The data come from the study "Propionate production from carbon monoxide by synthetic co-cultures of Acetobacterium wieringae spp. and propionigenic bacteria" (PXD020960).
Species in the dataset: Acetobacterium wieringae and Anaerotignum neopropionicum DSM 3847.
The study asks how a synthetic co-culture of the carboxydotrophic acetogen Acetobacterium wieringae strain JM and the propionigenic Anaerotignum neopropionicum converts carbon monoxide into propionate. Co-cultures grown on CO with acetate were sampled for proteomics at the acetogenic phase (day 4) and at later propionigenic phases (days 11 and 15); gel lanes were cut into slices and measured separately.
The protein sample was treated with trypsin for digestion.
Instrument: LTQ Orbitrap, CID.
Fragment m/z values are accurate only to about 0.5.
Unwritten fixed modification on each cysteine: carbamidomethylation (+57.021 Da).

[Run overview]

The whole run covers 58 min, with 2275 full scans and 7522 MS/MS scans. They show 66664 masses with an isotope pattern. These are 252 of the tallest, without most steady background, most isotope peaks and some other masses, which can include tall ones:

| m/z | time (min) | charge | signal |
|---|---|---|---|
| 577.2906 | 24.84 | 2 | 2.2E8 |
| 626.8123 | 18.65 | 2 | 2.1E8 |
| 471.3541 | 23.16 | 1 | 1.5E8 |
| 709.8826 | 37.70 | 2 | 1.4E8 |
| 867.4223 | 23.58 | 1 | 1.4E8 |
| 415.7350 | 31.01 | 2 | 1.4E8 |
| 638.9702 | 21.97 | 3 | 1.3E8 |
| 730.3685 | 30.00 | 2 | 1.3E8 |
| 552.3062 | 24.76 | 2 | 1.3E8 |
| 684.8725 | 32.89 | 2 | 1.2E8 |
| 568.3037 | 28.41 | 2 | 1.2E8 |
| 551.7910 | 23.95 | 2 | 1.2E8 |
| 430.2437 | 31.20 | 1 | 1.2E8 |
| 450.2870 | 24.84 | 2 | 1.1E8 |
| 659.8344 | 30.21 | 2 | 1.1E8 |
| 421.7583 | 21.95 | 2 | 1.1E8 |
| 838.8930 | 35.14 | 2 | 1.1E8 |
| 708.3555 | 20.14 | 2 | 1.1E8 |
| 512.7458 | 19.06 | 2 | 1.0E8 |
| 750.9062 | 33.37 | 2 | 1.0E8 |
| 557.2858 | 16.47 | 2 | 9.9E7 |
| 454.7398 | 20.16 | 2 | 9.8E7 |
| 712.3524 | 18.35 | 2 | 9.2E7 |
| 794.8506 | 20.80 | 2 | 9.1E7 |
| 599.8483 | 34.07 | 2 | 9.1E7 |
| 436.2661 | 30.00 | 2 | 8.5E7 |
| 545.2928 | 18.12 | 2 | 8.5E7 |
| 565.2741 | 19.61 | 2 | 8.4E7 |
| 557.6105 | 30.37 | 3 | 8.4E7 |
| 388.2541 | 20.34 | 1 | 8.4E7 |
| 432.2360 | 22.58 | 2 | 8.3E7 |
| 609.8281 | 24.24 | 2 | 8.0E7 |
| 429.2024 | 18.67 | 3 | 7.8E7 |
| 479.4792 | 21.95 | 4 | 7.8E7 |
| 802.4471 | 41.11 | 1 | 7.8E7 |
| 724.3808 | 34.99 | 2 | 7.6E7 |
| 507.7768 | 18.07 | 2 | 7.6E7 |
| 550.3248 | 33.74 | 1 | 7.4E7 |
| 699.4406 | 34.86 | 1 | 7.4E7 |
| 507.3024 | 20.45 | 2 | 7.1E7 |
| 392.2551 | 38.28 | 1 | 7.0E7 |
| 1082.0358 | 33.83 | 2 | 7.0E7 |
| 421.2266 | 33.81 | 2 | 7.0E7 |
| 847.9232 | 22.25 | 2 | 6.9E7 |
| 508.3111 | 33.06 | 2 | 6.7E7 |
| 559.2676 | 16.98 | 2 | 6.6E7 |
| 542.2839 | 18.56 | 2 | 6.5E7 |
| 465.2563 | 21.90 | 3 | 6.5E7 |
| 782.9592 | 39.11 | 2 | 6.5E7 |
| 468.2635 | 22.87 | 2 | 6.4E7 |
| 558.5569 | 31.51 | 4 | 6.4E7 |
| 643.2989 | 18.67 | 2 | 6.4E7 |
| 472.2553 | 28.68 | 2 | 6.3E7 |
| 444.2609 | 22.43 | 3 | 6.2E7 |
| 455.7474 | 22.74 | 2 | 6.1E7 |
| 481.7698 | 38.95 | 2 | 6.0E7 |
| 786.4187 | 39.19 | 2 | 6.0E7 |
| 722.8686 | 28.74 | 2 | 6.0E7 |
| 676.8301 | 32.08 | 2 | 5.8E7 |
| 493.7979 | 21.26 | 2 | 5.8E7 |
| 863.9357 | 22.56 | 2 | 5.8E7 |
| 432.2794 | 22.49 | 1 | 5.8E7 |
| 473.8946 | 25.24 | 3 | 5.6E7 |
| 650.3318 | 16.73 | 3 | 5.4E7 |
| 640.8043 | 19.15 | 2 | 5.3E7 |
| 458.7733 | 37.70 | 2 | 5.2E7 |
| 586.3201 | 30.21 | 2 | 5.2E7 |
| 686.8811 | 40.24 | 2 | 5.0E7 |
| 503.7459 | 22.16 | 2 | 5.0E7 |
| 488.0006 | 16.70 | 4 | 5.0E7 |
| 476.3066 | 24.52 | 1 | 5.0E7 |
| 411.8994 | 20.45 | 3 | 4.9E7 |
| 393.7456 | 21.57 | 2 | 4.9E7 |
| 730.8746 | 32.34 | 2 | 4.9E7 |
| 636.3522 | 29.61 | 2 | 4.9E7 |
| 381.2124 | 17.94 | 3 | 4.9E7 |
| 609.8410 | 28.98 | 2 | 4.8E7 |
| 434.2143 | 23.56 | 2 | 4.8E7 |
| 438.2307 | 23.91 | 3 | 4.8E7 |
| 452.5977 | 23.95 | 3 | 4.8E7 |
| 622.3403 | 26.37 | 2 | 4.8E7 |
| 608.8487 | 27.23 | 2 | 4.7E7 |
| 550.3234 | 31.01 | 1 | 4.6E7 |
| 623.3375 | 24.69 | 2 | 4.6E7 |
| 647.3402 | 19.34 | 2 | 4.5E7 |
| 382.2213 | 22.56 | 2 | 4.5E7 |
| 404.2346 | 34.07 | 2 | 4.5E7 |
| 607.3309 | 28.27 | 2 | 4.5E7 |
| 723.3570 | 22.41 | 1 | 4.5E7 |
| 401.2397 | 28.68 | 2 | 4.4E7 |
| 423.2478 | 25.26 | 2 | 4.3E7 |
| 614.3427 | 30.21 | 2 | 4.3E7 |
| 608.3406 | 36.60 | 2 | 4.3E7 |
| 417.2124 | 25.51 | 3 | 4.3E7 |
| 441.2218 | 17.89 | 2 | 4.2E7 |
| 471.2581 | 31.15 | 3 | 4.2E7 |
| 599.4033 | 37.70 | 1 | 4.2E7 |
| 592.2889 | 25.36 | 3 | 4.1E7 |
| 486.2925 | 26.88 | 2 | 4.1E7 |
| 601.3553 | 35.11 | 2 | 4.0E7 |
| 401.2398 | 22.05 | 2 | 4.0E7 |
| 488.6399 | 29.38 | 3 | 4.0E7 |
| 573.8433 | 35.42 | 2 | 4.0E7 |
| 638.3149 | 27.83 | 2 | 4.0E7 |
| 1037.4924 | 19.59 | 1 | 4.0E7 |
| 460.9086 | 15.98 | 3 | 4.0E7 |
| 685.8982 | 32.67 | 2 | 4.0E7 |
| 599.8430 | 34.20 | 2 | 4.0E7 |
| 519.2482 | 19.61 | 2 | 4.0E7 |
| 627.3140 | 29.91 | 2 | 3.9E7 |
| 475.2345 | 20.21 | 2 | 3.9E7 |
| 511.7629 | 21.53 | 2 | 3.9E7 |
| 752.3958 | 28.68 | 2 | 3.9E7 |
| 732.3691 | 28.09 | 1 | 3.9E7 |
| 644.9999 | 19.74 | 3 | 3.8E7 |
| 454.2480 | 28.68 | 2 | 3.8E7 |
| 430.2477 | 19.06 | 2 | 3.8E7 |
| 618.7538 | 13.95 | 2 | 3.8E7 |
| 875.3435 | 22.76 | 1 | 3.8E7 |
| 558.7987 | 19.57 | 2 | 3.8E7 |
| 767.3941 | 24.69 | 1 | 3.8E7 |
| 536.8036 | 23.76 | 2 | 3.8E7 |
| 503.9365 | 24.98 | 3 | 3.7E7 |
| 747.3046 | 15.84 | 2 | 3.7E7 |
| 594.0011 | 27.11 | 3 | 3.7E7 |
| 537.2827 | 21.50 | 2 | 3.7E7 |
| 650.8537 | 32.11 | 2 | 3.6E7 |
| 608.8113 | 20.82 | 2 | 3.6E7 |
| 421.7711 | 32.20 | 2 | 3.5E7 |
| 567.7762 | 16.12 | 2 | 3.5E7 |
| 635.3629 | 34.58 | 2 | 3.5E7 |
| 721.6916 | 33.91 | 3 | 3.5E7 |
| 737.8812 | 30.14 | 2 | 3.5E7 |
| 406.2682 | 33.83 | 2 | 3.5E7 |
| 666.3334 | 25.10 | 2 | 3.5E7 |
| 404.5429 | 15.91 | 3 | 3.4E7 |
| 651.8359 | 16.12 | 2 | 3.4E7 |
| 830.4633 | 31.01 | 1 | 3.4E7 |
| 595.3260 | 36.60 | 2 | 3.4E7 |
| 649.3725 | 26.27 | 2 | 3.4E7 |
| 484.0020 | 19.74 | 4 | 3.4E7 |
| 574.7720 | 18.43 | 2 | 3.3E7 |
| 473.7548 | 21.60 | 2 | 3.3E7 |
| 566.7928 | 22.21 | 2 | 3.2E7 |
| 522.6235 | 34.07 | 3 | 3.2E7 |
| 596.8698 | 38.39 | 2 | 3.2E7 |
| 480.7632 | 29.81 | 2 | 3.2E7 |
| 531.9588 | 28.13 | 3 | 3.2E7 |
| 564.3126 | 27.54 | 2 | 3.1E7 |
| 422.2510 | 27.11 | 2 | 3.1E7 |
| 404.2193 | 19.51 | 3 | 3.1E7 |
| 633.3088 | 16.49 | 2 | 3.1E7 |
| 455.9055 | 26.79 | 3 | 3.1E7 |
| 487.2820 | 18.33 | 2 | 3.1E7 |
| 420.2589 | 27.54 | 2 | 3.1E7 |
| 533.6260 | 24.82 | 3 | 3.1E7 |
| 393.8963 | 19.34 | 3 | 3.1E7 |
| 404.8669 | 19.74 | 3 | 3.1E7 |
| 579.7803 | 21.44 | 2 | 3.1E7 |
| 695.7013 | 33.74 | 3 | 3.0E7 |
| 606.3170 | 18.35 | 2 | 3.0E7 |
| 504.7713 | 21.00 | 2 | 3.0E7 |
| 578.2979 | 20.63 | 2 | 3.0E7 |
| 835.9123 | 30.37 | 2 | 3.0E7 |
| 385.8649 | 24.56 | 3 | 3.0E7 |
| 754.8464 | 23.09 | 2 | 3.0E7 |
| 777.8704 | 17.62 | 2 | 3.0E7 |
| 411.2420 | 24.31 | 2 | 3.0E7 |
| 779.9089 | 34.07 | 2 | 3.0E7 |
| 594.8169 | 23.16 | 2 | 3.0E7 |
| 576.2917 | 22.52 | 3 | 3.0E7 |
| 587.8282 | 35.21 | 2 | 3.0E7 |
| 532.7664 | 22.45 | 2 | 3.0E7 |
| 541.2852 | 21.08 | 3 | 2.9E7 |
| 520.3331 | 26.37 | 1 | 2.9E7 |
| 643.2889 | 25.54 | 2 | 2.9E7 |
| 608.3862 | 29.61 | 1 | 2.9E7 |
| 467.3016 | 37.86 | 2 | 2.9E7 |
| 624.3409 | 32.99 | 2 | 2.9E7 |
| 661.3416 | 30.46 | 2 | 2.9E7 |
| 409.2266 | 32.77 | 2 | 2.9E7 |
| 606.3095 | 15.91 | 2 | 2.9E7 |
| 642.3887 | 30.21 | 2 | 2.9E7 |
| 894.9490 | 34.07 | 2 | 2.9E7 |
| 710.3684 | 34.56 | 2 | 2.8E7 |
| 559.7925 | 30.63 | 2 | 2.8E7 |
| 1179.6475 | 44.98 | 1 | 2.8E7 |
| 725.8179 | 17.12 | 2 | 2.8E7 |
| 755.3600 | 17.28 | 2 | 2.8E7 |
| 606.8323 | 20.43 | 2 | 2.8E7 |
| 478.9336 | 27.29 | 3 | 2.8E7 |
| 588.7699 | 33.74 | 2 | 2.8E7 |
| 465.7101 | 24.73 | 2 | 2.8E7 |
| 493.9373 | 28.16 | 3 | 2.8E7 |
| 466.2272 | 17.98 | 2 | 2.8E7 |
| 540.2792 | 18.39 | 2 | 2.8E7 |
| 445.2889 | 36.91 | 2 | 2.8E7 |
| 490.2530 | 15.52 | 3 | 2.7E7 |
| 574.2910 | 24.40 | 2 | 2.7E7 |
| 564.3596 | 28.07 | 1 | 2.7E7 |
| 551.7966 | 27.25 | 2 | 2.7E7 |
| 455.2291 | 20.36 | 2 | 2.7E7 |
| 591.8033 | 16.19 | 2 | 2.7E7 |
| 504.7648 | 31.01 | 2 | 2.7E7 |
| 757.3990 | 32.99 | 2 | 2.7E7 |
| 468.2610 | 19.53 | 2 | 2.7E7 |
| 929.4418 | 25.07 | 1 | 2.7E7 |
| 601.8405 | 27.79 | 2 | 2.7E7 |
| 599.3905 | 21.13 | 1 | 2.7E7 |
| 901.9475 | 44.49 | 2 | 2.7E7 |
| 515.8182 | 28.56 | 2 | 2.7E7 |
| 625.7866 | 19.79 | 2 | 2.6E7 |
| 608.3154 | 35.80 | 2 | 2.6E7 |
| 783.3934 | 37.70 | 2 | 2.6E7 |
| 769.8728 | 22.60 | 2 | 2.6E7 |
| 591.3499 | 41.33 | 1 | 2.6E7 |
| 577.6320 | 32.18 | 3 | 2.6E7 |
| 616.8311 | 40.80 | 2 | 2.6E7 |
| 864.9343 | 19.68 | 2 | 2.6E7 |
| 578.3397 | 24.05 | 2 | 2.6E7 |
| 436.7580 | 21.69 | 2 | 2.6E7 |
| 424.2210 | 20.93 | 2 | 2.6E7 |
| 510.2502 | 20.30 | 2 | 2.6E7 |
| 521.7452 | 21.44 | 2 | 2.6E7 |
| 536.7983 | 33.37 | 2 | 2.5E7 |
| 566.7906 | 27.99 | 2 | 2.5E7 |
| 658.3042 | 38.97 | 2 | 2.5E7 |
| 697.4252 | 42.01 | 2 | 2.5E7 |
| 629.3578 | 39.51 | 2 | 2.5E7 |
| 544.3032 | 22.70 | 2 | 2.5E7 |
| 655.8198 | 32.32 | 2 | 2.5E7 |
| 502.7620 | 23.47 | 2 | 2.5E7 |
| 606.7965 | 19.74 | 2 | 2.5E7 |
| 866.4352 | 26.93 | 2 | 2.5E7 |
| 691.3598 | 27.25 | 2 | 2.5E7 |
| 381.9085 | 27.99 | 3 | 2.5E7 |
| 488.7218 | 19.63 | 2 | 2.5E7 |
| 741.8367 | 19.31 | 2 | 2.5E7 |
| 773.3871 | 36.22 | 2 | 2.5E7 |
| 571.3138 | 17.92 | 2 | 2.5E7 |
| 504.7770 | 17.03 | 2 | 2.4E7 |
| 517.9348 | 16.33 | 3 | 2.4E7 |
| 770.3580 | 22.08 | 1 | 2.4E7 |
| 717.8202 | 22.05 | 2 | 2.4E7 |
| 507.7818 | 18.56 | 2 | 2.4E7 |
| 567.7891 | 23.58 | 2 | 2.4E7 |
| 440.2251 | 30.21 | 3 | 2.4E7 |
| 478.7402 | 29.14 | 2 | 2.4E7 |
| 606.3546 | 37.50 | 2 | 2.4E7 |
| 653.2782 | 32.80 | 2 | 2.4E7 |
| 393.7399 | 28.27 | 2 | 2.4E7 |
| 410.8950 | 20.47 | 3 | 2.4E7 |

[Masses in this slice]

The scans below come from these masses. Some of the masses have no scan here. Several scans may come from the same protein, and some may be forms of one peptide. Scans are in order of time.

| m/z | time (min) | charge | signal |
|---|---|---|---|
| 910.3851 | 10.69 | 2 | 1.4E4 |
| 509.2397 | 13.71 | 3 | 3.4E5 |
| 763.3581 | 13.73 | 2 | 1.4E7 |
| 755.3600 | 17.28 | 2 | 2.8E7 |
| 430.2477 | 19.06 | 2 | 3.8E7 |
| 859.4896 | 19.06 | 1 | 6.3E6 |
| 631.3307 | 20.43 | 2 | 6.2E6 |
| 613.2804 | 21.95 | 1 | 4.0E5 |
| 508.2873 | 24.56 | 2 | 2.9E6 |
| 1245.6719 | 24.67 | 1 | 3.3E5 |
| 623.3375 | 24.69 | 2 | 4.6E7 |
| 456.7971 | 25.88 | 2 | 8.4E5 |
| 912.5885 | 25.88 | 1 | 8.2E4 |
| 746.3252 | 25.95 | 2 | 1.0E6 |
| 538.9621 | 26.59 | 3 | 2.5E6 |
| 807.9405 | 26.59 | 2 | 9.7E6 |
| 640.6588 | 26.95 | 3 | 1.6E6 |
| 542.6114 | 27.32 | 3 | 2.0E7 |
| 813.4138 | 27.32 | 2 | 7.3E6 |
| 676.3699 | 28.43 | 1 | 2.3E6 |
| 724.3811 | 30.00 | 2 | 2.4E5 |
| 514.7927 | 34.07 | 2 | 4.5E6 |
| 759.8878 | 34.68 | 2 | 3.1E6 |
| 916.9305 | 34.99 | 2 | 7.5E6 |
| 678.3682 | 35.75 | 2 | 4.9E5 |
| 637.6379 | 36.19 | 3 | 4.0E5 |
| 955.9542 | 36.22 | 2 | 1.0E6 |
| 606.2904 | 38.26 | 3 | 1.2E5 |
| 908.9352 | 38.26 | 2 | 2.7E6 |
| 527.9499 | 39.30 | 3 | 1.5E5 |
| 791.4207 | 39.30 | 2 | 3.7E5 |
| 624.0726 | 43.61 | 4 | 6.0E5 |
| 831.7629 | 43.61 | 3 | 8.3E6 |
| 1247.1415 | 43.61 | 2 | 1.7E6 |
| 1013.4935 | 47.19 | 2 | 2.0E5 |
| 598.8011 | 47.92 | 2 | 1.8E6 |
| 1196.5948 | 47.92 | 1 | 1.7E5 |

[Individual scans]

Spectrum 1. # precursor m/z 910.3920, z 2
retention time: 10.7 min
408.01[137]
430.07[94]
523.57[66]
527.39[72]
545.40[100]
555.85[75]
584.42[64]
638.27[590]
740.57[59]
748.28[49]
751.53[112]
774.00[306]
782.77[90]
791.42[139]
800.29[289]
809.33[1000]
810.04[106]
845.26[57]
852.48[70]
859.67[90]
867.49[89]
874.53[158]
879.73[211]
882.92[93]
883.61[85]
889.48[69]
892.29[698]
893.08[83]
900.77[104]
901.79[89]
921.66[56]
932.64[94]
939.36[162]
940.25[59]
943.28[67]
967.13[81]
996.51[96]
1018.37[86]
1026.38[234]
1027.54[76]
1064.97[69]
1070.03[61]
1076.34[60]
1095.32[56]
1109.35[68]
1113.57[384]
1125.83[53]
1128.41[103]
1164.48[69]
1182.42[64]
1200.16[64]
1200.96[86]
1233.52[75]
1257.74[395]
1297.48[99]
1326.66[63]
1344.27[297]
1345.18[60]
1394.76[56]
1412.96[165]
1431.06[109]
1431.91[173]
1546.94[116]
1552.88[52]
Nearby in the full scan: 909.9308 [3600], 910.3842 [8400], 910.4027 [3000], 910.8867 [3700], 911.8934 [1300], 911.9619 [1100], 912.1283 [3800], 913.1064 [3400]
Labelled peaks: {"y4": 408.01, "b6-H2O": 545.40, "y6": 638.27, "y7": 751.53, "y16++": 774.00, "y17++": 809.33, "y8": 852.48, "y9": 939.36, "y9 iso1": 940.25, "y10": 1026.38, "y10 iso1": 1027.54, "y11": 1113.57, "b13-H2O": 1164.48, "y13": 1257.74, "b14": 1297.48, "y14-H2O": 1326.66, "b15-H2O": 1394.76}
Interpretation: TTAN[Deamidated]SSGSSSSTIDDSSSK
Est. probability: 98%
Close rivals: -

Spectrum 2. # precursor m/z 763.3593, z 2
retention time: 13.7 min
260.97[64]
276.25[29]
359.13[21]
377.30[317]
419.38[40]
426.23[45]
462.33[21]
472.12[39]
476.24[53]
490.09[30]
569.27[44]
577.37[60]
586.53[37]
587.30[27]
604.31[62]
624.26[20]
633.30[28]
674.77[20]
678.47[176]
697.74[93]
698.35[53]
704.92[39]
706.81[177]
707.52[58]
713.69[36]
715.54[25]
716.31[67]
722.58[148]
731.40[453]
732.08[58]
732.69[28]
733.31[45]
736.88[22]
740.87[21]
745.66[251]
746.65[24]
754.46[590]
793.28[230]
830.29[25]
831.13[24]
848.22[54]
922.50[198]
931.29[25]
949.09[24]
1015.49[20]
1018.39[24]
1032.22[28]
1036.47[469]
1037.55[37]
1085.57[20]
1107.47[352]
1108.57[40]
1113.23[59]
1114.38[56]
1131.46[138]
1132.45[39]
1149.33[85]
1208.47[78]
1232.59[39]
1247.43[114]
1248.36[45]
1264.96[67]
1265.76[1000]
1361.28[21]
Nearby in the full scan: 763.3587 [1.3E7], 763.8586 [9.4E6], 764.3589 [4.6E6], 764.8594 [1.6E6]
Labelled peaks: {"b2": 260.97, "y2": 276.25, "y3-H2O": 359.13, "y3": 377.30, "b4": 419.38, "a5": 462.33, "b5-H2O": 472.12, "y4": 476.24, "b5": 490.09, "y5": 577.37, "b6": 604.31, "y12++": 633.30, "y6": 678.47, "y13-H2O++": 697.74, "y13++": 706.81, "b7-NH3": 716.31, "precursor-H2O++": 754.46, "y7": 793.28, "b8-H2O": 830.29, "b8": 848.22, "y8": 922.50, "b9-H2O": 931.29, "y9-H2O": 1018.39, "y9": 1036.47, "y9 iso1": 1037.55, "y10": 1107.47, "y10 iso1": 1108.57, "b11-H2O": 1131.46, "b11": 1149.33, "y11": 1208.47, "b12-H2O": 1232.59, "y12-H2O": 1247.43, "y12-H2O iso1": 1248.36, "y12": 1265.76}
Interpretation: IM[Oxidation]GTANEDTTVTEK
Est. probability: 99%
Close rivals: -

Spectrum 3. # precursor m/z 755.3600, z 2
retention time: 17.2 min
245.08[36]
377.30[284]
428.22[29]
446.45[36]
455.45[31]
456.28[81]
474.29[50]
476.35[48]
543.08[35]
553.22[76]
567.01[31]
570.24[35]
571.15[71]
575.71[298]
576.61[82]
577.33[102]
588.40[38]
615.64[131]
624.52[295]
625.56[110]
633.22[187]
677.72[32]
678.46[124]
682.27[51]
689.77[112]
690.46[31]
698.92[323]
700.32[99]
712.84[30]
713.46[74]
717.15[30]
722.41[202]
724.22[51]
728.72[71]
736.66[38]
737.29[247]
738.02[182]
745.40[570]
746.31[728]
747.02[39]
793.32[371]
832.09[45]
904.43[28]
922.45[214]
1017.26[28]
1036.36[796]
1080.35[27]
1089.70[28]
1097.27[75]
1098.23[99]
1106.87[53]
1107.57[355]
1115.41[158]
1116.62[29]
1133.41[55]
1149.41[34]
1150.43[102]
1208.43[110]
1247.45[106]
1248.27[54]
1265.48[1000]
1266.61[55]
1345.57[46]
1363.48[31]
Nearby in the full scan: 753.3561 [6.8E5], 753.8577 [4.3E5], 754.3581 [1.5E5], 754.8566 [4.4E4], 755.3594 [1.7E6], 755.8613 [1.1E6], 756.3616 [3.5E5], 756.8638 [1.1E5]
Relative to scan 2, this peptide measures about 16.00 Da lighter. Recurring here: that scan's y6, y7, y8, y9, y10, y11, y12 and y12++. Shifted by that mass, divided by the ion's charge: that scan's b2 to 245.08, b5 to 474.29, b6 to 588.40, b11 to 1133.41, y13++ to 698.92.
Labelled peaks: {"b2": 245.08, "y3": 377.30, "a5": 446.45, "b5-H2O": 456.28, "b5": 474.29, "y4": 476.35, "b6-H2O": 570.24, "b6-NH3": 571.15, "y5": 577.33, "b6": 588.40, "y12-H2O++": 624.52, "y12++": 633.22, "y6": 678.46, "y13++": 698.92, "b7-NH3": 700.32, "b7": 717.15, "precursor-H2O++": 746.31, "y7": 793.32, "y8-H2O": 904.43, "y8": 922.45, "y9": 1036.36, "y10": 1107.57, "b11-H2O": 1115.41, "b11": 1133.41, "y11": 1208.43, "y12-H2O": 1247.45, "y12-H2O iso1": 1248.27, "y12": 1265.48, "y12 iso1": 1266.61, "b13-H2O": 1345.57, "b13": 1363.48}
Interpretation: IMGTANEDTTVTEK
Est. probability: 99%
Close rivals: -

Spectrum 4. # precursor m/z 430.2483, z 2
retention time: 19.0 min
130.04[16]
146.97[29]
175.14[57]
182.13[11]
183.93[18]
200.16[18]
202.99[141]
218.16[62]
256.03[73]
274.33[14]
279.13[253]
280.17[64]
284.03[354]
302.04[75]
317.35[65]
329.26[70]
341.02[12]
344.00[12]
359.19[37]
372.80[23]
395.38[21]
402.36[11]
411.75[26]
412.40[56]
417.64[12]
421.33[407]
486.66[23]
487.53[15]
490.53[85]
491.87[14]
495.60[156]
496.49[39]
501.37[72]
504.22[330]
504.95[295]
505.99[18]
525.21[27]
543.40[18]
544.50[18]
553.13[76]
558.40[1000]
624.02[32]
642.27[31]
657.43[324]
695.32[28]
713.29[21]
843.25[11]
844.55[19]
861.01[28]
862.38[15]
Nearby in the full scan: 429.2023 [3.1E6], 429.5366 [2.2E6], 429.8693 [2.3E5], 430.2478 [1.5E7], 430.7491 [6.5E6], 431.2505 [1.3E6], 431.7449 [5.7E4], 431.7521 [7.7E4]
Labelled peaks: {"y1": 146.97, "a2": 175.14, "b2": 202.99, "y2": 218.16, "b3-H2O": 284.03, "b3": 302.04, "y3": 317.35, "y7++": 329.26, "b4": 359.19, "y8++": 372.80, "precursor-H2O++": 421.33, "y5": 501.37, "b6-H2O": 525.21, "y6": 558.40, "b7": 642.27, "y7": 657.43, "b8-H2O": 695.32, "b8": 713.29}
Interpretation: DSVGAIVAK
Est. probability: 99%
Close rivals: -

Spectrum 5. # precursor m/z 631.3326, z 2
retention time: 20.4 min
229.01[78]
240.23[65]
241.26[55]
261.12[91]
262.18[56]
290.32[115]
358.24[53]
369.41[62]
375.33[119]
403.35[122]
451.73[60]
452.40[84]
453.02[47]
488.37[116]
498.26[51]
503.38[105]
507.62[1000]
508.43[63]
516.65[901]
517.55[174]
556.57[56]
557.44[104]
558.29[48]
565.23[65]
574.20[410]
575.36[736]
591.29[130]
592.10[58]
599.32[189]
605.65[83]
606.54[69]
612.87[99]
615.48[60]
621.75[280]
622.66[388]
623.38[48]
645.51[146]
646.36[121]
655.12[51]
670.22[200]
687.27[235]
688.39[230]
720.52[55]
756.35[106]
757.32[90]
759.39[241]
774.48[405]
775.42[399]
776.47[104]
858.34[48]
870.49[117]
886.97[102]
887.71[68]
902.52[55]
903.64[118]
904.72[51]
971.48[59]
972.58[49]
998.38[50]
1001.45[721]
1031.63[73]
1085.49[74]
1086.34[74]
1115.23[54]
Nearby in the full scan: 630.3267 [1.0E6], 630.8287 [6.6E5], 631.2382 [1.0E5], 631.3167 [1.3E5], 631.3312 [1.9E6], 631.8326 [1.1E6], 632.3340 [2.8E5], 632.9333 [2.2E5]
Labelled peaks: {"y2 or b2": 261.12, "y3 or b3": 375.33, "y4": 488.37, "b4": 503.38, "b5": 574.20, "y5": 575.36, "precursor-H2O++": 622.66, "b6-NH3 or y6-H2O": 670.22, "b6": 687.27, "b7-H2O": 756.35, "y7": 759.39, "b7": 774.48, "b8-NH3 or y8-NH3": 870.49, "y9": 1001.45}
Interpretation: IM[Oxidation]NQALSLNNK
Est. probability: 99%
Close rivals: -

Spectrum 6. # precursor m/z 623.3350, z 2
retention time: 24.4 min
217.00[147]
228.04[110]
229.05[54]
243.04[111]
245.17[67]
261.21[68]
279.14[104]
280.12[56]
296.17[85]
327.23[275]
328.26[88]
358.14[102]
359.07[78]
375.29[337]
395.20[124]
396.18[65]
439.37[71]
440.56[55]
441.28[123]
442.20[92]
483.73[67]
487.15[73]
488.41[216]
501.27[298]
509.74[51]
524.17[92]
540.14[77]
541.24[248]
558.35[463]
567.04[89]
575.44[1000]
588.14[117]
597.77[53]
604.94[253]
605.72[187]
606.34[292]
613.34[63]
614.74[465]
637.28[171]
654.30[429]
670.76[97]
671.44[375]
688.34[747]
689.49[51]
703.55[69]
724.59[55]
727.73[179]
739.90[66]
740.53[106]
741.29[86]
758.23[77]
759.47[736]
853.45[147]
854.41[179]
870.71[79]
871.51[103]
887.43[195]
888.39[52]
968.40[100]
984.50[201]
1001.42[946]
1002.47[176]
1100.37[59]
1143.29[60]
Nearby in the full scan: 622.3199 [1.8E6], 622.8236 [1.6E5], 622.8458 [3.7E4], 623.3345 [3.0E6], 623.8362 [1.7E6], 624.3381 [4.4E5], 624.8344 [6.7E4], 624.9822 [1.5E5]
Against scan 5, this peptide measures about 16.00 Da lighter. Shared peaks include that scan's y4, y5, y7 and y9. Shifted by that mass: scan 5's b4 to 487.15, b5 to 558.35, b6 to 671.44.
Labelled peaks: {"b2": 245.17, "y2": 261.21, "y3": 375.29, "b4": 487.15, "y4": 488.41, "y9++": 501.27, "b5-NH3": 541.24, "b5": 558.35, "y10++": 567.04, "y5": 575.44, "precursor-H2O++": 614.74, "b6": 671.44, "y6": 688.34, "y6 iso1": 689.49, "b7-H2O": 740.53, "y7": 759.47, "b8-H2O": 853.45, "b8-NH3": 854.41, "b8": 871.51, "y8": 887.43, "y8 iso1": 888.39, "y9-NH3": 984.50, "y9": 1001.42, "y9 iso1": 1002.47}
Interpretation: IMNQALSLNNK
Est. probability: 99%
Close rivals: -

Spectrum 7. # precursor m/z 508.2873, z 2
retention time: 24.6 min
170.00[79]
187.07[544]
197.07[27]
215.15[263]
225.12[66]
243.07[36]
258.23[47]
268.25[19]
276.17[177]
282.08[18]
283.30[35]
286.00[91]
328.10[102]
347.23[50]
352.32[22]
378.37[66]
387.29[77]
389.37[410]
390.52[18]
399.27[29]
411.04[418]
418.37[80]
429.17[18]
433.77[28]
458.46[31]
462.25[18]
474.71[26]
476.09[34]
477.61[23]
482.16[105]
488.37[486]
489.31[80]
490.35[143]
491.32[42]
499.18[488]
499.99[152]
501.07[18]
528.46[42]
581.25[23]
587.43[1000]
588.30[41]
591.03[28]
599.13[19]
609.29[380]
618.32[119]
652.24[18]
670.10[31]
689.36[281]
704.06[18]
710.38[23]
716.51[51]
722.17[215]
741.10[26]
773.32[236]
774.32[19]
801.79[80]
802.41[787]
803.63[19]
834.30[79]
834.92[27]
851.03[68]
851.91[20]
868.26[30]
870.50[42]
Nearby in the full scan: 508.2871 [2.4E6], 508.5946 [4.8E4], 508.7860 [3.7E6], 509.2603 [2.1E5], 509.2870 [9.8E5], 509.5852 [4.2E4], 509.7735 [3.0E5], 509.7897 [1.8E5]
Labelled peaks: {"a2": 215.15, "b2-H2O": 225.12, "b2": 243.07, "y2-H2O": 258.23, "y2": 276.17, "y7++": 387.29, "y3": 389.37, "y3 iso1": 390.52, "y4": 488.37, "y4 iso1": 489.31, "precursor-H2O++": 499.18, "y5": 587.43, "y5 iso1": 588.30, "b6-H2O": 609.29, "y6": 716.51, "y7": 773.32, "y7 iso1": 774.32}
Interpretation: EIGEVVIEK
Est. probability: 99%
Close rivals: -

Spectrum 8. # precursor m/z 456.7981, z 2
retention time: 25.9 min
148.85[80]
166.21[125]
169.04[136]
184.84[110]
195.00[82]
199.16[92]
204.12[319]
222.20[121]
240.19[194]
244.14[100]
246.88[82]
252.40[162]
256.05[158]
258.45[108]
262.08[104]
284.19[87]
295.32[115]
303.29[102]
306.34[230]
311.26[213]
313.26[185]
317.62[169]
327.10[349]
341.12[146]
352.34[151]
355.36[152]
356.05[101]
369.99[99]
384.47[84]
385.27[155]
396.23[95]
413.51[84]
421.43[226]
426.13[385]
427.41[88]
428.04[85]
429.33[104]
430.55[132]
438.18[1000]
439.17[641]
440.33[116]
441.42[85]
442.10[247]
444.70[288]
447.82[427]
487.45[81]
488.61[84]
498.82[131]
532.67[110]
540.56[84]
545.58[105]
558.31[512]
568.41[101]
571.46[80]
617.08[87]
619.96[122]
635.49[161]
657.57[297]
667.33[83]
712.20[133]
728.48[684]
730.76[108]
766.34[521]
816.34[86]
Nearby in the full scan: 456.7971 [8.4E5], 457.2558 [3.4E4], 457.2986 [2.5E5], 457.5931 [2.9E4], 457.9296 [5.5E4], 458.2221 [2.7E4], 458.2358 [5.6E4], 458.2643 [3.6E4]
Labelled peaks: {"b3": 256.05, "y3-H2O": 313.26, "a4": 327.10, "b4": 355.36, "b5": 426.13, "precursor-H2O++": 447.82, "y5": 487.45, "y6": 558.31, "y7": 657.57, "y8": 728.48, "b9": 766.34}
Interpretation: LAAVAGVAIK
Est. probability: 90%
Close rivals: -

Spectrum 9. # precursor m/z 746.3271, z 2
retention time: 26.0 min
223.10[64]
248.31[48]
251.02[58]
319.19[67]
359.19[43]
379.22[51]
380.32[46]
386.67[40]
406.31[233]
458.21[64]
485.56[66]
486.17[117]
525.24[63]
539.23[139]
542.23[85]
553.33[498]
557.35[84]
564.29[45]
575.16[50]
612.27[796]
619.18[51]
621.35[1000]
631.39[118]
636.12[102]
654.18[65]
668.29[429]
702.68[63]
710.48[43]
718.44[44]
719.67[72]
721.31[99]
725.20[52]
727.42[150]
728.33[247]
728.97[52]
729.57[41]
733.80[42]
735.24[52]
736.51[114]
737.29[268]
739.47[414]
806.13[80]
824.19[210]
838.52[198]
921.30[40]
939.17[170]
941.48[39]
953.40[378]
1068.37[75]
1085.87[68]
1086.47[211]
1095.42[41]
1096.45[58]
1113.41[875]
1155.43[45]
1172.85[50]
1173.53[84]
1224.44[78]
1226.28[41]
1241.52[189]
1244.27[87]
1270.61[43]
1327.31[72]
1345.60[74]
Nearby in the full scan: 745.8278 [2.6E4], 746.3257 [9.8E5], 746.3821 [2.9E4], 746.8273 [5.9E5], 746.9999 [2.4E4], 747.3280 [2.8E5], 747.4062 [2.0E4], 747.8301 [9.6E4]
Labelled peaks: {"a2": 223.10, "y2": 248.31, "b2": 251.02, "y3": 319.19, "b3": 379.22, "y4": 406.31, "b4": 539.23, "y5": 553.33, "y10++": 557.35, "y11-H2O++": 612.27, "y11++": 621.35, "b5-H2O": 636.12, "b5": 654.18, "y6": 668.29, "y7-H2O": 721.31, "a6": 725.20, "b6-H2O": 735.24, "precursor-H2O++": 737.29, "y7": 739.47, "b7": 824.19, "y8": 838.52, "b8-H2O": 921.30, "b8": 939.17, "y9": 953.40, "b9-H2O": 1068.37, "b9": 1086.47, "y10-H2O": 1095.42, "y10-NH3": 1096.45, "y10": 1113.41, "b10-H2O": 1155.43, "b10": 1173.53, "y11-NH3": 1224.44, "y11": 1241.52, "b11": 1244.27, "b12": 1345.60}
Interpretation: SYQCDVADFSATK
Est. probability: 99%
Close rivals: -

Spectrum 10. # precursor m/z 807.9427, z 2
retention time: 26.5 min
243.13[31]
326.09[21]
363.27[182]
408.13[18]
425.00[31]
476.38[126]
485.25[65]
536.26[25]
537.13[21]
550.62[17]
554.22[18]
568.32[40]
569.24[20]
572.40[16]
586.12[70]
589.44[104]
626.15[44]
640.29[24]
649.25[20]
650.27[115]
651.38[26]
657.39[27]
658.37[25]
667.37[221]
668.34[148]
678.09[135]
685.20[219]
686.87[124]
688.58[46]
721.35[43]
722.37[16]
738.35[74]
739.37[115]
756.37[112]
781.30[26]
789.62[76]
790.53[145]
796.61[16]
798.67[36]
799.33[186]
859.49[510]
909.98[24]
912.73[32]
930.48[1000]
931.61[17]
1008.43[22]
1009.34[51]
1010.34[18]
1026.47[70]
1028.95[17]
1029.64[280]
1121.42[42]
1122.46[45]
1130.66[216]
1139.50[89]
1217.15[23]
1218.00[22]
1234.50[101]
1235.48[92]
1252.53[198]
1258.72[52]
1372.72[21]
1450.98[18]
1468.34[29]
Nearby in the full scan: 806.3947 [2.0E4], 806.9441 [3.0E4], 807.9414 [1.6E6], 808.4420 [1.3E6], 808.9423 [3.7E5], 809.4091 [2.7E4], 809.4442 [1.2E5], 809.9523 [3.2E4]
Labelled peaks: {"b2": 243.13, "y3": 363.27, "y4": 476.38, "b4": 485.25, "b5-H2O": 568.32, "b5": 586.12, "y5": 589.44, "a6": 657.39, "b6-H2O": 667.37, "y13-H2O++": 678.09, "b6": 685.20, "y13++": 686.87, "y6": 688.58, "b7-H2O": 738.35, "b7-NH3": 739.37, "b7": 756.37, "y8": 859.49, "y9": 930.48, "y9 iso1": 931.61, "b10-H2O": 1008.43, "b10-NH3": 1009.34, "b10-NH3 iso1": 1010.34, "b10": 1026.47, "y10": 1029.64, "b11-NH3": 1122.46, "y11": 1130.66, "b11": 1139.50, "b12-H2O": 1234.50, "b12-H2O iso1": 1235.48, "b12": 1252.53, "y12": 1258.72, "y13": 1372.72}
Interpretation: LENQTVAGNVIISEK
Est. probability: 99%
Close rivals: -

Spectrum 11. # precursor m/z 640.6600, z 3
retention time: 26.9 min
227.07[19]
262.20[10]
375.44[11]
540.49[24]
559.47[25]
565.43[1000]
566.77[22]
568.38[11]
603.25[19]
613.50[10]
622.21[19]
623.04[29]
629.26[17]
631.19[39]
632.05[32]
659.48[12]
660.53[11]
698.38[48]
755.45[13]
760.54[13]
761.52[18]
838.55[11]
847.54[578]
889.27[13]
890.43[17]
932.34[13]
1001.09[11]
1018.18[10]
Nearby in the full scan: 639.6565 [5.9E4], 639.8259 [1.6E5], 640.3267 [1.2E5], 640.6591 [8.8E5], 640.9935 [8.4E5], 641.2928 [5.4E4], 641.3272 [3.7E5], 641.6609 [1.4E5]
Labelled peaks: {"y14+++": 565.43, "y11++": 698.38, "y14++ or b8": 847.54}
Interpretation: LLPSNPKPM[Oxidation]TCEEFLK
Est. probability: 60%
Close rivals: -

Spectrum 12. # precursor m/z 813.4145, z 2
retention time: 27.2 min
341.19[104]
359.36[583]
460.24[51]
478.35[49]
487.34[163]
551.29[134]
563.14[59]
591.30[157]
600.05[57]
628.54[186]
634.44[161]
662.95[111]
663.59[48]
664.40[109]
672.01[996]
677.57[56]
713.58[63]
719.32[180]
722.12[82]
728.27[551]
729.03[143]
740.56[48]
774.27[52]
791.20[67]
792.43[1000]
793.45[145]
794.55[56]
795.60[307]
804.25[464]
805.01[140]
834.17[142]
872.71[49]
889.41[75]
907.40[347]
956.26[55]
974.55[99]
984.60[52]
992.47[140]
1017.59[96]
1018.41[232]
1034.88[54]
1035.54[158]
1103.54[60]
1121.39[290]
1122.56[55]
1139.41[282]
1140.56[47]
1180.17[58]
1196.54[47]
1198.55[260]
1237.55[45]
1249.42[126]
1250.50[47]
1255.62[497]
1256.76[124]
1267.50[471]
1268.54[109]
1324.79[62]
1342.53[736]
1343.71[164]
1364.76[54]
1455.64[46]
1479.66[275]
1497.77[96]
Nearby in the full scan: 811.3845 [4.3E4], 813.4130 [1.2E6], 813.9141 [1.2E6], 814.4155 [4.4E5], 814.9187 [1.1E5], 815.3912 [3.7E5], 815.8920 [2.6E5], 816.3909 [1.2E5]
Labelled peaks: {"y3-H2O": 341.19, "y3": 359.36, "y4": 487.34, "b6": 591.30, "y10++": 600.05, "y11++": 628.54, "y5 or b12++": 634.44, "y12-H2O++": 662.95, "y12++": 672.01, "b7": 719.32, "y13++": 728.27, "y7": 792.43, "y7 iso1": 793.45, "precursor-H2O++": 804.25, "y8-H2O": 889.41, "y8": 907.40, "b10": 992.47, "y9-NH3": 1018.41, "y9": 1035.54, "b11": 1139.41, "b11 iso1": 1140.56, "y10": 1198.55, "y11-H2O": 1237.55, "y11": 1255.62, "y11 iso1": 1256.76, "b12": 1267.50, "b12 iso1": 1268.54, "y12": 1342.53, "y12 iso1": 1343.71, "b13": 1364.76, "y13": 1455.64, "b14": 1479.66}
Interpretation: GLISGYQDGTFKPDK
Est. probability: 99%
Close rivals: -

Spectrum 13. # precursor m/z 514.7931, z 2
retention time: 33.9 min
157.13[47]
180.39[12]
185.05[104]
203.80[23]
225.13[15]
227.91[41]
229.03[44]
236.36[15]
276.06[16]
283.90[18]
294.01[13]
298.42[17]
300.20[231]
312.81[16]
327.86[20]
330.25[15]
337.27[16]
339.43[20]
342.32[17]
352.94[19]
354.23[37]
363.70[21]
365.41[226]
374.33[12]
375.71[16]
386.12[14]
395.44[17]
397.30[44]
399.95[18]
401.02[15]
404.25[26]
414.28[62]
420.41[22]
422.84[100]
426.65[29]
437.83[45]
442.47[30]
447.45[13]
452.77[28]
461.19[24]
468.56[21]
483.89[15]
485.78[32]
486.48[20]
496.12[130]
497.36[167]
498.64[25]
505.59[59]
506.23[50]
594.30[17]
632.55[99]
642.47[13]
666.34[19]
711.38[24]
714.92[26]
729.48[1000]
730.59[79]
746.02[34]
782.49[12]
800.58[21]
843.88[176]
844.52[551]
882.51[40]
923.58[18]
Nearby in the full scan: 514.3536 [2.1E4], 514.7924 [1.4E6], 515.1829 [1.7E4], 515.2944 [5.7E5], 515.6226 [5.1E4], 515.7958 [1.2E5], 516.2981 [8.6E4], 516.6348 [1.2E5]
Labelled peaks: {"a2": 157.13, "b2": 185.05, "b3": 300.20, "y6++": 365.41, "b4": 397.30, "y7++": 422.84, "y5": 632.55, "y6": 729.48, "y6 iso1": 730.59, "y7": 844.52, "b8": 882.51}
Interpretation: LADPFQIPK
Est. probability: 70%
Close rivals: -

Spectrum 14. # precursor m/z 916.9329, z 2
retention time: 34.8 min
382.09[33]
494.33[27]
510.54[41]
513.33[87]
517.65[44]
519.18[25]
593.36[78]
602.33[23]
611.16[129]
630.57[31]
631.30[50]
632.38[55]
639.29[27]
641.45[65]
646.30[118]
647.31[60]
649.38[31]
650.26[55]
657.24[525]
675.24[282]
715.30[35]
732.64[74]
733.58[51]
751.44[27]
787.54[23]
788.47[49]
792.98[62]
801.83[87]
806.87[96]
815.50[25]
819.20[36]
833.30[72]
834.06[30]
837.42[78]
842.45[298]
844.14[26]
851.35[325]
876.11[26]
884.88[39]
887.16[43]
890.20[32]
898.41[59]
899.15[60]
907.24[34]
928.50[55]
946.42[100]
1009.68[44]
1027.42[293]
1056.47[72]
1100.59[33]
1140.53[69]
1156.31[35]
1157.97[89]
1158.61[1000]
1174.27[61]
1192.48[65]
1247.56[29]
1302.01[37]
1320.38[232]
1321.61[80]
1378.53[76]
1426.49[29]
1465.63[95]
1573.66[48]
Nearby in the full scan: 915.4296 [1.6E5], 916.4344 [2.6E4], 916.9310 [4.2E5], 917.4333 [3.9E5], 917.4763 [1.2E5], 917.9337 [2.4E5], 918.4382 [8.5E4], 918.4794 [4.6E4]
Labelled peaks: {"b5-H2O": 494.33, "y5": 513.33, "y6": 641.45, "b6-H2O": 657.24, "b6": 675.24, "y7": 788.47, "b15++": 801.83, "y15++": 806.87, "b16-H2O++": 842.45, "b16++": 851.35, "b8": 887.16, "y9-H2O": 928.50, "y9": 946.42, "b10-H2O": 1027.42, "y11-H2O": 1140.53, "y11": 1158.61, "b11-H2O": 1174.27, "b11": 1192.48, "b12": 1320.38, "y13": 1378.53, "y14": 1465.63}
Interpretation: GYM[Oxidation]SGYPDGTFKPNAVL
Est. probability: 99%
Close rivals: -

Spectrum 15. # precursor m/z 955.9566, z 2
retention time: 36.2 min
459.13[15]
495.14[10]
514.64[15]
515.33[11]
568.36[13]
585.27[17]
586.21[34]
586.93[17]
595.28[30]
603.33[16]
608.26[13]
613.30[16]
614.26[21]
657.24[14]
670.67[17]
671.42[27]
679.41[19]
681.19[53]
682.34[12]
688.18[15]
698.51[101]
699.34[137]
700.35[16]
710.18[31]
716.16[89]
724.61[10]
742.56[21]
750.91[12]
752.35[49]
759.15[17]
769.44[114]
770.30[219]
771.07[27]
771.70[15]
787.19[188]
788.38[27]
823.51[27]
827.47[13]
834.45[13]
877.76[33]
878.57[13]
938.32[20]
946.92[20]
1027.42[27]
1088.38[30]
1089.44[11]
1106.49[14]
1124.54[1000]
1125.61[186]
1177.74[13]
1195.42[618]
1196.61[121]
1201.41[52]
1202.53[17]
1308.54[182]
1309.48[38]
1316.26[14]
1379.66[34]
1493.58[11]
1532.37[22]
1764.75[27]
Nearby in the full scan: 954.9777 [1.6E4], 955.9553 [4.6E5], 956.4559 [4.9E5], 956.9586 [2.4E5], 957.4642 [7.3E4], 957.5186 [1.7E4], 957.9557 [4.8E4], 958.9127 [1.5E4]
Labelled peaks: {"b6-NH3": 586.21, "y5": 595.28, "y13-H2O++": 681.19, "b7-H2O": 698.51, "b7-NH3": 699.34, "b7-NH3 iso1": 700.35, "y6": 710.18, "b7": 716.16, "b8-H2O": 769.44, "b8-NH3": 770.30, "b8": 787.19, "b8 iso1": 788.38, "y7": 823.51, "y16++": 877.76, "y9": 1027.42, "b11": 1088.38, "b11 iso1": 1089.44, "y10": 1124.54, "y10 iso1": 1125.61, "y11": 1195.42, "y11 iso1": 1196.61, "b12": 1201.41, "b12 iso1": 1202.53, "y12": 1308.54, "y12 iso1": 1309.48, "y13": 1379.66, "b15": 1532.37, "b17": 1764.75}
Interpretation: GVTCNAIAPGFIDTDMTK
Est. probability: 99%
Close rivals: -

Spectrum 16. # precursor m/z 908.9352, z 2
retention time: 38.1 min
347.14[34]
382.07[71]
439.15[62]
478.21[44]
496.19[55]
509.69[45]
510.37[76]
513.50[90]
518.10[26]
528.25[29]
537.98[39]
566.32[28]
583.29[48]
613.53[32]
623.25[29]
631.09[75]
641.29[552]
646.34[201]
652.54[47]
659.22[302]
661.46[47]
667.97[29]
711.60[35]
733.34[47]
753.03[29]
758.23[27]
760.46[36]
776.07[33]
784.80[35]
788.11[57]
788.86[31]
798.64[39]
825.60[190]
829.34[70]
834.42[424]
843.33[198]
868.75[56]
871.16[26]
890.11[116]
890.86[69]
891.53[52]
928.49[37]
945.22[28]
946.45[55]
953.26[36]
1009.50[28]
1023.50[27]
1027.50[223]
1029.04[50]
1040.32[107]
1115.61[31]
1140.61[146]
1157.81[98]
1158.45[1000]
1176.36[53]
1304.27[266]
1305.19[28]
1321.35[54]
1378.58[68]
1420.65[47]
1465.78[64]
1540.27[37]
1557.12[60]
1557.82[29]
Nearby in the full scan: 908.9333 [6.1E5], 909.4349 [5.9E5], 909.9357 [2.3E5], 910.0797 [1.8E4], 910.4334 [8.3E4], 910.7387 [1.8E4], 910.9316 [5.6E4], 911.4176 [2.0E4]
Relative to scan 14, the neutral mass is about 16.00 Da lighter. Recurring here: that scan's y5, y6, y9, y11, y13 and y14. Moved by the same mass: that scan's b6 to 659.22, b8 to 871.16, b11 to 1176.36, b12 to 1304.27.
Labelled peaks: {"b4": 439.15, "b5-H2O": 478.21, "y5": 513.50, "y6-H2O": 623.25, "a6": 631.09, "y6": 641.29, "b6": 659.22, "y12++": 661.46, "y14++": 733.34, "b16-H2O++": 834.42, "b16++ or a8": 843.33, "b8": 871.16, "y9": 946.45, "y11-H2O": 1140.61, "y11": 1158.45, "b11": 1176.36, "b12": 1304.27, "b12 iso1": 1305.19, "y13": 1378.58, "y14": 1465.78}
Interpretation: GYMSGYPDGTFKPNAVL
Est. probability: 99%
Close rivals: -

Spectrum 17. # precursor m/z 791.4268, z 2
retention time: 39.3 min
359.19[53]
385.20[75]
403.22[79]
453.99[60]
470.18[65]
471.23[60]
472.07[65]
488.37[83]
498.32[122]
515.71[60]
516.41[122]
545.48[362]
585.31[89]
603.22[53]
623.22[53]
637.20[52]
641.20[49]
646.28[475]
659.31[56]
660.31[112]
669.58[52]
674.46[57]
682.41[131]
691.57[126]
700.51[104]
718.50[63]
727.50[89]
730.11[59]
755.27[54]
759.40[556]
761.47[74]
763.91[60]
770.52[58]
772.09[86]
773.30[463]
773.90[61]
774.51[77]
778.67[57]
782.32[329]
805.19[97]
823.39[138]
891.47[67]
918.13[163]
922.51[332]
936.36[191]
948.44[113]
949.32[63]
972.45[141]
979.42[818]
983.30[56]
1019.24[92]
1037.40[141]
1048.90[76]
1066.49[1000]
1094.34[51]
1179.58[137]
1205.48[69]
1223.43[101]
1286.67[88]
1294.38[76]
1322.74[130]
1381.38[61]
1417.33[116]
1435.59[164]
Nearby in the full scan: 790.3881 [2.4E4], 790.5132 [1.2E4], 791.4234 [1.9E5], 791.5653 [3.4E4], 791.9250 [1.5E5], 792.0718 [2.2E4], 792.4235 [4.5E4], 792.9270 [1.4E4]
Labelled peaks: {"y3": 359.19, "b4-H2O": 385.20, "b4": 403.22, "y4-H2O": 470.18, "y4": 488.37, "b5-H2O": 498.32, "b5": 516.41, "y5": 545.48, "b6-H2O": 585.31, "b6": 603.22, "y6": 646.28, "b7": 660.31, "y13-H2O++": 682.41, "y13++": 691.57, "y7": 759.40, "precursor-H2O++": 782.32, "b8-H2O": 805.19, "b8": 823.39, "y8": 922.51, "b9": 936.36, "y9": 979.42, "b10-H2O": 1019.24, "b10": 1037.40, "y10": 1066.49, "b11": 1094.34, "y11": 1179.58, "b12-H2O": 1205.48, "b12": 1223.43, "b13": 1322.74, "b14": 1435.59}
Interpretation: LSSDLSGYITGEVIK
Est. probability: 99%
Close rivals: -

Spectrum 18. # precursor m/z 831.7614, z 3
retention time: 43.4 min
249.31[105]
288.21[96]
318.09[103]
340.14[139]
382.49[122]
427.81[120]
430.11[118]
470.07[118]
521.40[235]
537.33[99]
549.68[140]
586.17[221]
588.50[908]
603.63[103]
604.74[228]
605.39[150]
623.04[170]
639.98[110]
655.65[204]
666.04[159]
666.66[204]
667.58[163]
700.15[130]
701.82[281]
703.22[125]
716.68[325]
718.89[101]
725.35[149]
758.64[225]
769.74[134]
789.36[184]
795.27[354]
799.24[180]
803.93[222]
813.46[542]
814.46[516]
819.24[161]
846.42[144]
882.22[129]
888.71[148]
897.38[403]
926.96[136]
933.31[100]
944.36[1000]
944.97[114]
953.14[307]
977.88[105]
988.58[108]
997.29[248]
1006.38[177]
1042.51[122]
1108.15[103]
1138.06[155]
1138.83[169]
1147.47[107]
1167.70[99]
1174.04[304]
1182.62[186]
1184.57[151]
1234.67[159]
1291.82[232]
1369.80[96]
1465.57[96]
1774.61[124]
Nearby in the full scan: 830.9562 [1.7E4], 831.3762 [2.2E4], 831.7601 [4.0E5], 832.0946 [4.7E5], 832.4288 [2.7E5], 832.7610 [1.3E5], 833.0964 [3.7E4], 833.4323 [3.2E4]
Labelled peaks: {"y5": 588.50, "y12++": 655.65, "b15++": 666.66, "b16++": 716.68, "b20++": 897.38, "y19-H2O++": 933.31, "b21++": 953.14, "y20++": 977.88, "y21-H2O++": 997.29, "y21++": 1006.38, "b12": 1042.51, "b24++": 1138.83, "b25++": 1174.04, "b14": 1184.57, "y12-H2O": 1291.82}
Interpretation: IANAIGATSGSVAAFTDSASIPSWAK
Est. probability: 90%
Close rivals: -

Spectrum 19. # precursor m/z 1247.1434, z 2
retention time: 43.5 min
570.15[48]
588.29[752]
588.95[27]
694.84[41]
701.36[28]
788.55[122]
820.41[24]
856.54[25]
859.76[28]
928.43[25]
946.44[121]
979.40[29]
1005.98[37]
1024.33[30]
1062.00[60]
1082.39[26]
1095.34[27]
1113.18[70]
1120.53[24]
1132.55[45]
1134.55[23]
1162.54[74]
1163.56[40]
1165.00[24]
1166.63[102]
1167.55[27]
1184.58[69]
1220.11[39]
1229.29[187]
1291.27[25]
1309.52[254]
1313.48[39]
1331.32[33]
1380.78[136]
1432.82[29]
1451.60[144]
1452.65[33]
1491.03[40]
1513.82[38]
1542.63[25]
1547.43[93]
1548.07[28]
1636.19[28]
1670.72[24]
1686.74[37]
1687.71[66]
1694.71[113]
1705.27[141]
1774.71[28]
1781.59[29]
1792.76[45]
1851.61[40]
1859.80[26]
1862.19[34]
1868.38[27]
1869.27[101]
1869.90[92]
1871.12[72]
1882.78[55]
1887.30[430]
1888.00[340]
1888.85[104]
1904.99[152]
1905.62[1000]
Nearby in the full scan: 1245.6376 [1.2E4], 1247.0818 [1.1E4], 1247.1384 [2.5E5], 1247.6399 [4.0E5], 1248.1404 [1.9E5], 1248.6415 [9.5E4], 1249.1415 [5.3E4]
Same neutral mass as scan 18, in a different charge state and at about the same time. The peaks in common include scan 18's b14, y5 and y21++.
Labelled peaks: {"y5-H2O": 570.15, "y5": 588.29, "y6": 701.36, "y7": 788.55, "b10": 856.54, "y9-H2O": 928.43, "y9": 946.44, "y21++": 1005.98, "b12-H2O": 1024.33, "y11": 1162.54, "y11 iso1": 1163.56, "b14-H2O": 1166.63, "b14": 1184.58, "y12": 1309.52, "b15-H2O": 1313.48, "y13": 1380.78, "b16": 1432.82, "y14": 1451.60, "y14 iso1": 1452.65, "b17": 1547.43, "b19-H2O": 1687.71, "y17": 1694.71, "b20-H2O": 1774.71, "b20": 1792.76, "y19": 1882.78, "b21-H2O": 1888.00, "b21": 1905.62}
Interpretation: IANAIGATSGSVAAFTDSASIPSWAK
Est. probability: 99%
Close rivals: -

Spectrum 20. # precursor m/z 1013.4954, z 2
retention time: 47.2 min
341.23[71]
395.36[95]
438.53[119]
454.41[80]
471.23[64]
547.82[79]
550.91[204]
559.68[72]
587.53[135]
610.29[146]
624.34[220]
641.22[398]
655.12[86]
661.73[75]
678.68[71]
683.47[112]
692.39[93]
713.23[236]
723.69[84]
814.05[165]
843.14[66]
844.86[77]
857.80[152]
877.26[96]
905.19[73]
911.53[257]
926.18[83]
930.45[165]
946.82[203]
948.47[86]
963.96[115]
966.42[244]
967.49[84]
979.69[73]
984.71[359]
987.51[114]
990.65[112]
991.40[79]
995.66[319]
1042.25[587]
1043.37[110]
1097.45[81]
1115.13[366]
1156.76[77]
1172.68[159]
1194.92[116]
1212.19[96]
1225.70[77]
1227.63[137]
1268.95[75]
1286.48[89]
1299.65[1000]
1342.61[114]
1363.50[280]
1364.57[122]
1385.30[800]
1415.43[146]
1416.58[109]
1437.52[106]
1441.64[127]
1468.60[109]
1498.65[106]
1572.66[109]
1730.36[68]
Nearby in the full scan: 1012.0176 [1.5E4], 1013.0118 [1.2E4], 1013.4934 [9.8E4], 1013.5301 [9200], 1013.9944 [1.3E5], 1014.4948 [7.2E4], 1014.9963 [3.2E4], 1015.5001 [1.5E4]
Labelled peaks: {"b3": 341.23, "b4": 454.41, "b6-H2O": 610.29, "y5-NH3": 624.34, "y5": 641.22, "y8": 911.53, "b10-H2O": 966.42, "b10": 984.71, "y9": 1042.25, "y9 iso1": 1043.37, "b11-H2O": 1097.45, "b12": 1172.68, "b13": 1286.48, "y12": 1299.65, "y14-NH3": 1468.60, "y15": 1572.66}
Interpretation: IINISSVSGLMGNVGQCNY
Est. probability: 99%
Close rivals: -

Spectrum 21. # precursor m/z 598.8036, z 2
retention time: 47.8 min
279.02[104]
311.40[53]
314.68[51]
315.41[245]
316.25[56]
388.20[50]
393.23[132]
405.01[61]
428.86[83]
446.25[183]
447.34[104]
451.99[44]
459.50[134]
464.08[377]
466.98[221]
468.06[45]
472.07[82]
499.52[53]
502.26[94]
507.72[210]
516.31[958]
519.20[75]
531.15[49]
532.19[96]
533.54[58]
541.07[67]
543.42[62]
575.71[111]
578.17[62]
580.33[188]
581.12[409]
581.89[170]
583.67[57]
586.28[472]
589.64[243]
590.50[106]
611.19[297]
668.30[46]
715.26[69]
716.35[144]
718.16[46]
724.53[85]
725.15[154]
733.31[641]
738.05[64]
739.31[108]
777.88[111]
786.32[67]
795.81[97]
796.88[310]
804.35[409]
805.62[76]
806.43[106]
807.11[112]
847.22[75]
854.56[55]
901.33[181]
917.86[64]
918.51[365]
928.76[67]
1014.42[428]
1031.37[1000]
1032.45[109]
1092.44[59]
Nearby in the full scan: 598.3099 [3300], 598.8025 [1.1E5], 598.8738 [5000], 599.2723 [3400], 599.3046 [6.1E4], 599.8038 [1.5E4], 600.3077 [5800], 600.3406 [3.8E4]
Labelled peaks: {"y2": 279.02, "y3": 393.23, "y4-H2O": 446.25, "y4": 464.08, "b4": 472.07, "b5": 586.28, "precursor-H2O++": 589.64, "y5": 611.19, "b6-H2O": 715.26, "b6-NH3": 716.35, "y6": 725.15, "b6": 733.31, "b7-H2O": 786.32, "b7": 804.35, "y7": 854.56, "b8-NH3": 901.33, "b8": 918.51, "b9-NH3": 1014.42, "b9": 1031.37, "b9 iso1": 1032.45}
Interpretation: LTQENFANLF
Est. probability: 99%
Close rivals: -

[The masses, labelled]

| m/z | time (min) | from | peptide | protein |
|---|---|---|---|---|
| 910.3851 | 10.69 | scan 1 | TTAN[Deamidated]SSGSSSSTIDDSSSK | Endo-1,4-beta-xylanase A (A0A136WAY2) |
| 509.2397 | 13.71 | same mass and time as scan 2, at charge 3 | IM[Oxidation]GTANEDTTVTEK | Endo-1,4-beta-xylanase A (A0A136WAY2) |
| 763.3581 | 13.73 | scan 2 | IM[Oxidation]GTANEDTTVTEK | Endo-1,4-beta-xylanase A (A0A136WAY2) |
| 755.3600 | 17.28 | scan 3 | IMGTANEDTTVTEK | Endo-1,4-beta-xylanase A (A0A136WAY2) |
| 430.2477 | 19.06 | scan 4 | DSVGAIVAK | Endo-1,4-beta-xylanase A (A0A136WAY2) |
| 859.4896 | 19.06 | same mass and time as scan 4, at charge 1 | DSVGAIVAK | Endo-1,4-beta-xylanase A (A0A136WAY2) |
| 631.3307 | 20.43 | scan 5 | IM[Oxidation]NQALSLNNK | Endo-1,4-beta-xylanase A (A0A136WAY2) |
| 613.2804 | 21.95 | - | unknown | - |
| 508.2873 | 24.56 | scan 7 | EIGEVVIEK | Endo-1,4-beta-xylanase A (A0A136WAY2) |
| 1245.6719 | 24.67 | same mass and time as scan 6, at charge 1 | IMNQALSLNNK | Endo-1,4-beta-xylanase A (A0A136WAY2) |
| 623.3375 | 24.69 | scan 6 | IMNQALSLNNK | Endo-1,4-beta-xylanase A (A0A136WAY2) |
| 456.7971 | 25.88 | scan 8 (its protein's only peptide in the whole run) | LAAVAGVAIK | DUF3786 domain-containing protein (A0A1F2PKT4) (rests on one peptide) |
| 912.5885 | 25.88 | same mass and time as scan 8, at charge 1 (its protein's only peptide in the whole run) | LAAVAGVAIK | DUF3786 domain-containing protein (A0A1F2PKT4) (rests on one peptide) |
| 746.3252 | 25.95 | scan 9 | SYQCDVADFSATK | 3-oxoacyl-[acyl-carrier-protein] reductase (A0A1F2PFQ8) |
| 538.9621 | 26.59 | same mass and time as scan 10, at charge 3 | LENQTVAGNVIISEK | Endo-1,4-beta-xylanase A (A0A136WAY2) |
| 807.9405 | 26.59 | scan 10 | LENQTVAGNVIISEK | Endo-1,4-beta-xylanase A (A0A136WAY2) |
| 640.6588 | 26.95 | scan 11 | LLPSNPKPM[Oxidation]TCEEFLK (uncertain) | HTH-type transcriptional regulator Xre (A0A1F2PFA5), if the peptide is right |
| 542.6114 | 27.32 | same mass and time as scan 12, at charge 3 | GLISGYQDGTFKPDK | Endo-1,4-beta-xylanase A (A0A136WAY2) |
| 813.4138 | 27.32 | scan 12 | GLISGYQDGTFKPDK | Endo-1,4-beta-xylanase A (A0A136WAY2) |
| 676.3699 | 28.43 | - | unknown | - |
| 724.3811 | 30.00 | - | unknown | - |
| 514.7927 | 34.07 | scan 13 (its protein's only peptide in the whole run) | LADPFQIPK (uncertain) | Glycyl radical protein (A0ABY6HFN8), if the peptide is right (rests on one peptide) |
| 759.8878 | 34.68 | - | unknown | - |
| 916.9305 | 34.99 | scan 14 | GYM[Oxidation]SGYPDGTFKPNAVL | Endo-1,4-beta-xylanase A (A0A136WAY2) |
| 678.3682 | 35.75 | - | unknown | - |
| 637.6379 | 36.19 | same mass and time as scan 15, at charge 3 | GVTCNAIAPGFIDTDMTK | 3-oxoacyl-[acyl-carrier-protein] reductase (A0A1F2PFQ8) |
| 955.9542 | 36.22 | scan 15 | GVTCNAIAPGFIDTDMTK | 3-oxoacyl-[acyl-carrier-protein] reductase (A0A1F2PFQ8) |
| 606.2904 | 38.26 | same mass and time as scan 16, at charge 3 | GYMSGYPDGTFKPNAVL | Endo-1,4-beta-xylanase A (A0A136WAY2) |
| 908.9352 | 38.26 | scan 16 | GYMSGYPDGTFKPNAVL | Endo-1,4-beta-xylanase A (A0A136WAY2) |
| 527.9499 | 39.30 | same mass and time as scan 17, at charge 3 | LSSDLSGYITGEVIK | 3-oxoacyl-[acyl-carrier-protein] reductase (A0A1F2PFQ8) |
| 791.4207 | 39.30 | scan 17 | LSSDLSGYITGEVIK | 3-oxoacyl-[acyl-carrier-protein] reductase (A0A1F2PFQ8) |
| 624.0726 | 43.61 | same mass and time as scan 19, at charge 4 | IANAIGATSGSVAAFTDSASIPSWAK | Endo-1,4-beta-xylanase A (A0A136WAY2) |
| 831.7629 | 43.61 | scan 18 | IANAIGATSGSVAAFTDSASIPSWAK | Endo-1,4-beta-xylanase A (A0A136WAY2) |
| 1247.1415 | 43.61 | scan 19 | IANAIGATSGSVAAFTDSASIPSWAK | Endo-1,4-beta-xylanase A (A0A136WAY2) |
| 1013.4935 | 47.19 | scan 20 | IINISSVSGLMGNVGQCNY | 3-oxoacyl-[acyl-carrier-protein] reductase (A0A1F2PFQ8) |
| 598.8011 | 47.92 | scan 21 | LTQENFANLF | HTH-type transcriptional regulator Xre (A0A1F2PFA5) |
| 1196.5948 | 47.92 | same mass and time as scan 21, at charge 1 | LTQENFANLF | HTH-type transcriptional regulator Xre (A0A1F2PFA5) |

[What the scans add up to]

- Scans 1, 2, 3, 4, 5, 6, 7, 10, 12, 14, 16, 18 and 19: 9 peptides of Endo-1,4-beta-xylanase A (xynA1_11, A0A136WAY2, Anaerotignum neopropionicum). These scans cover residues 50-64, 74-84, 134-185, 197-210, 221-235, 345-353 and 418-436 of its 1477 residues.
- Scans 9, 15, 17 and 20: 4 peptides of 3-oxoacyl-[acyl-carrier-protein] reductase (fabG_5, A0A1F2PFQ8, Acetobacterium wieringae). These scans cover residues 58-70, 136-154, 176-193 and 225-239 of its 246 residues.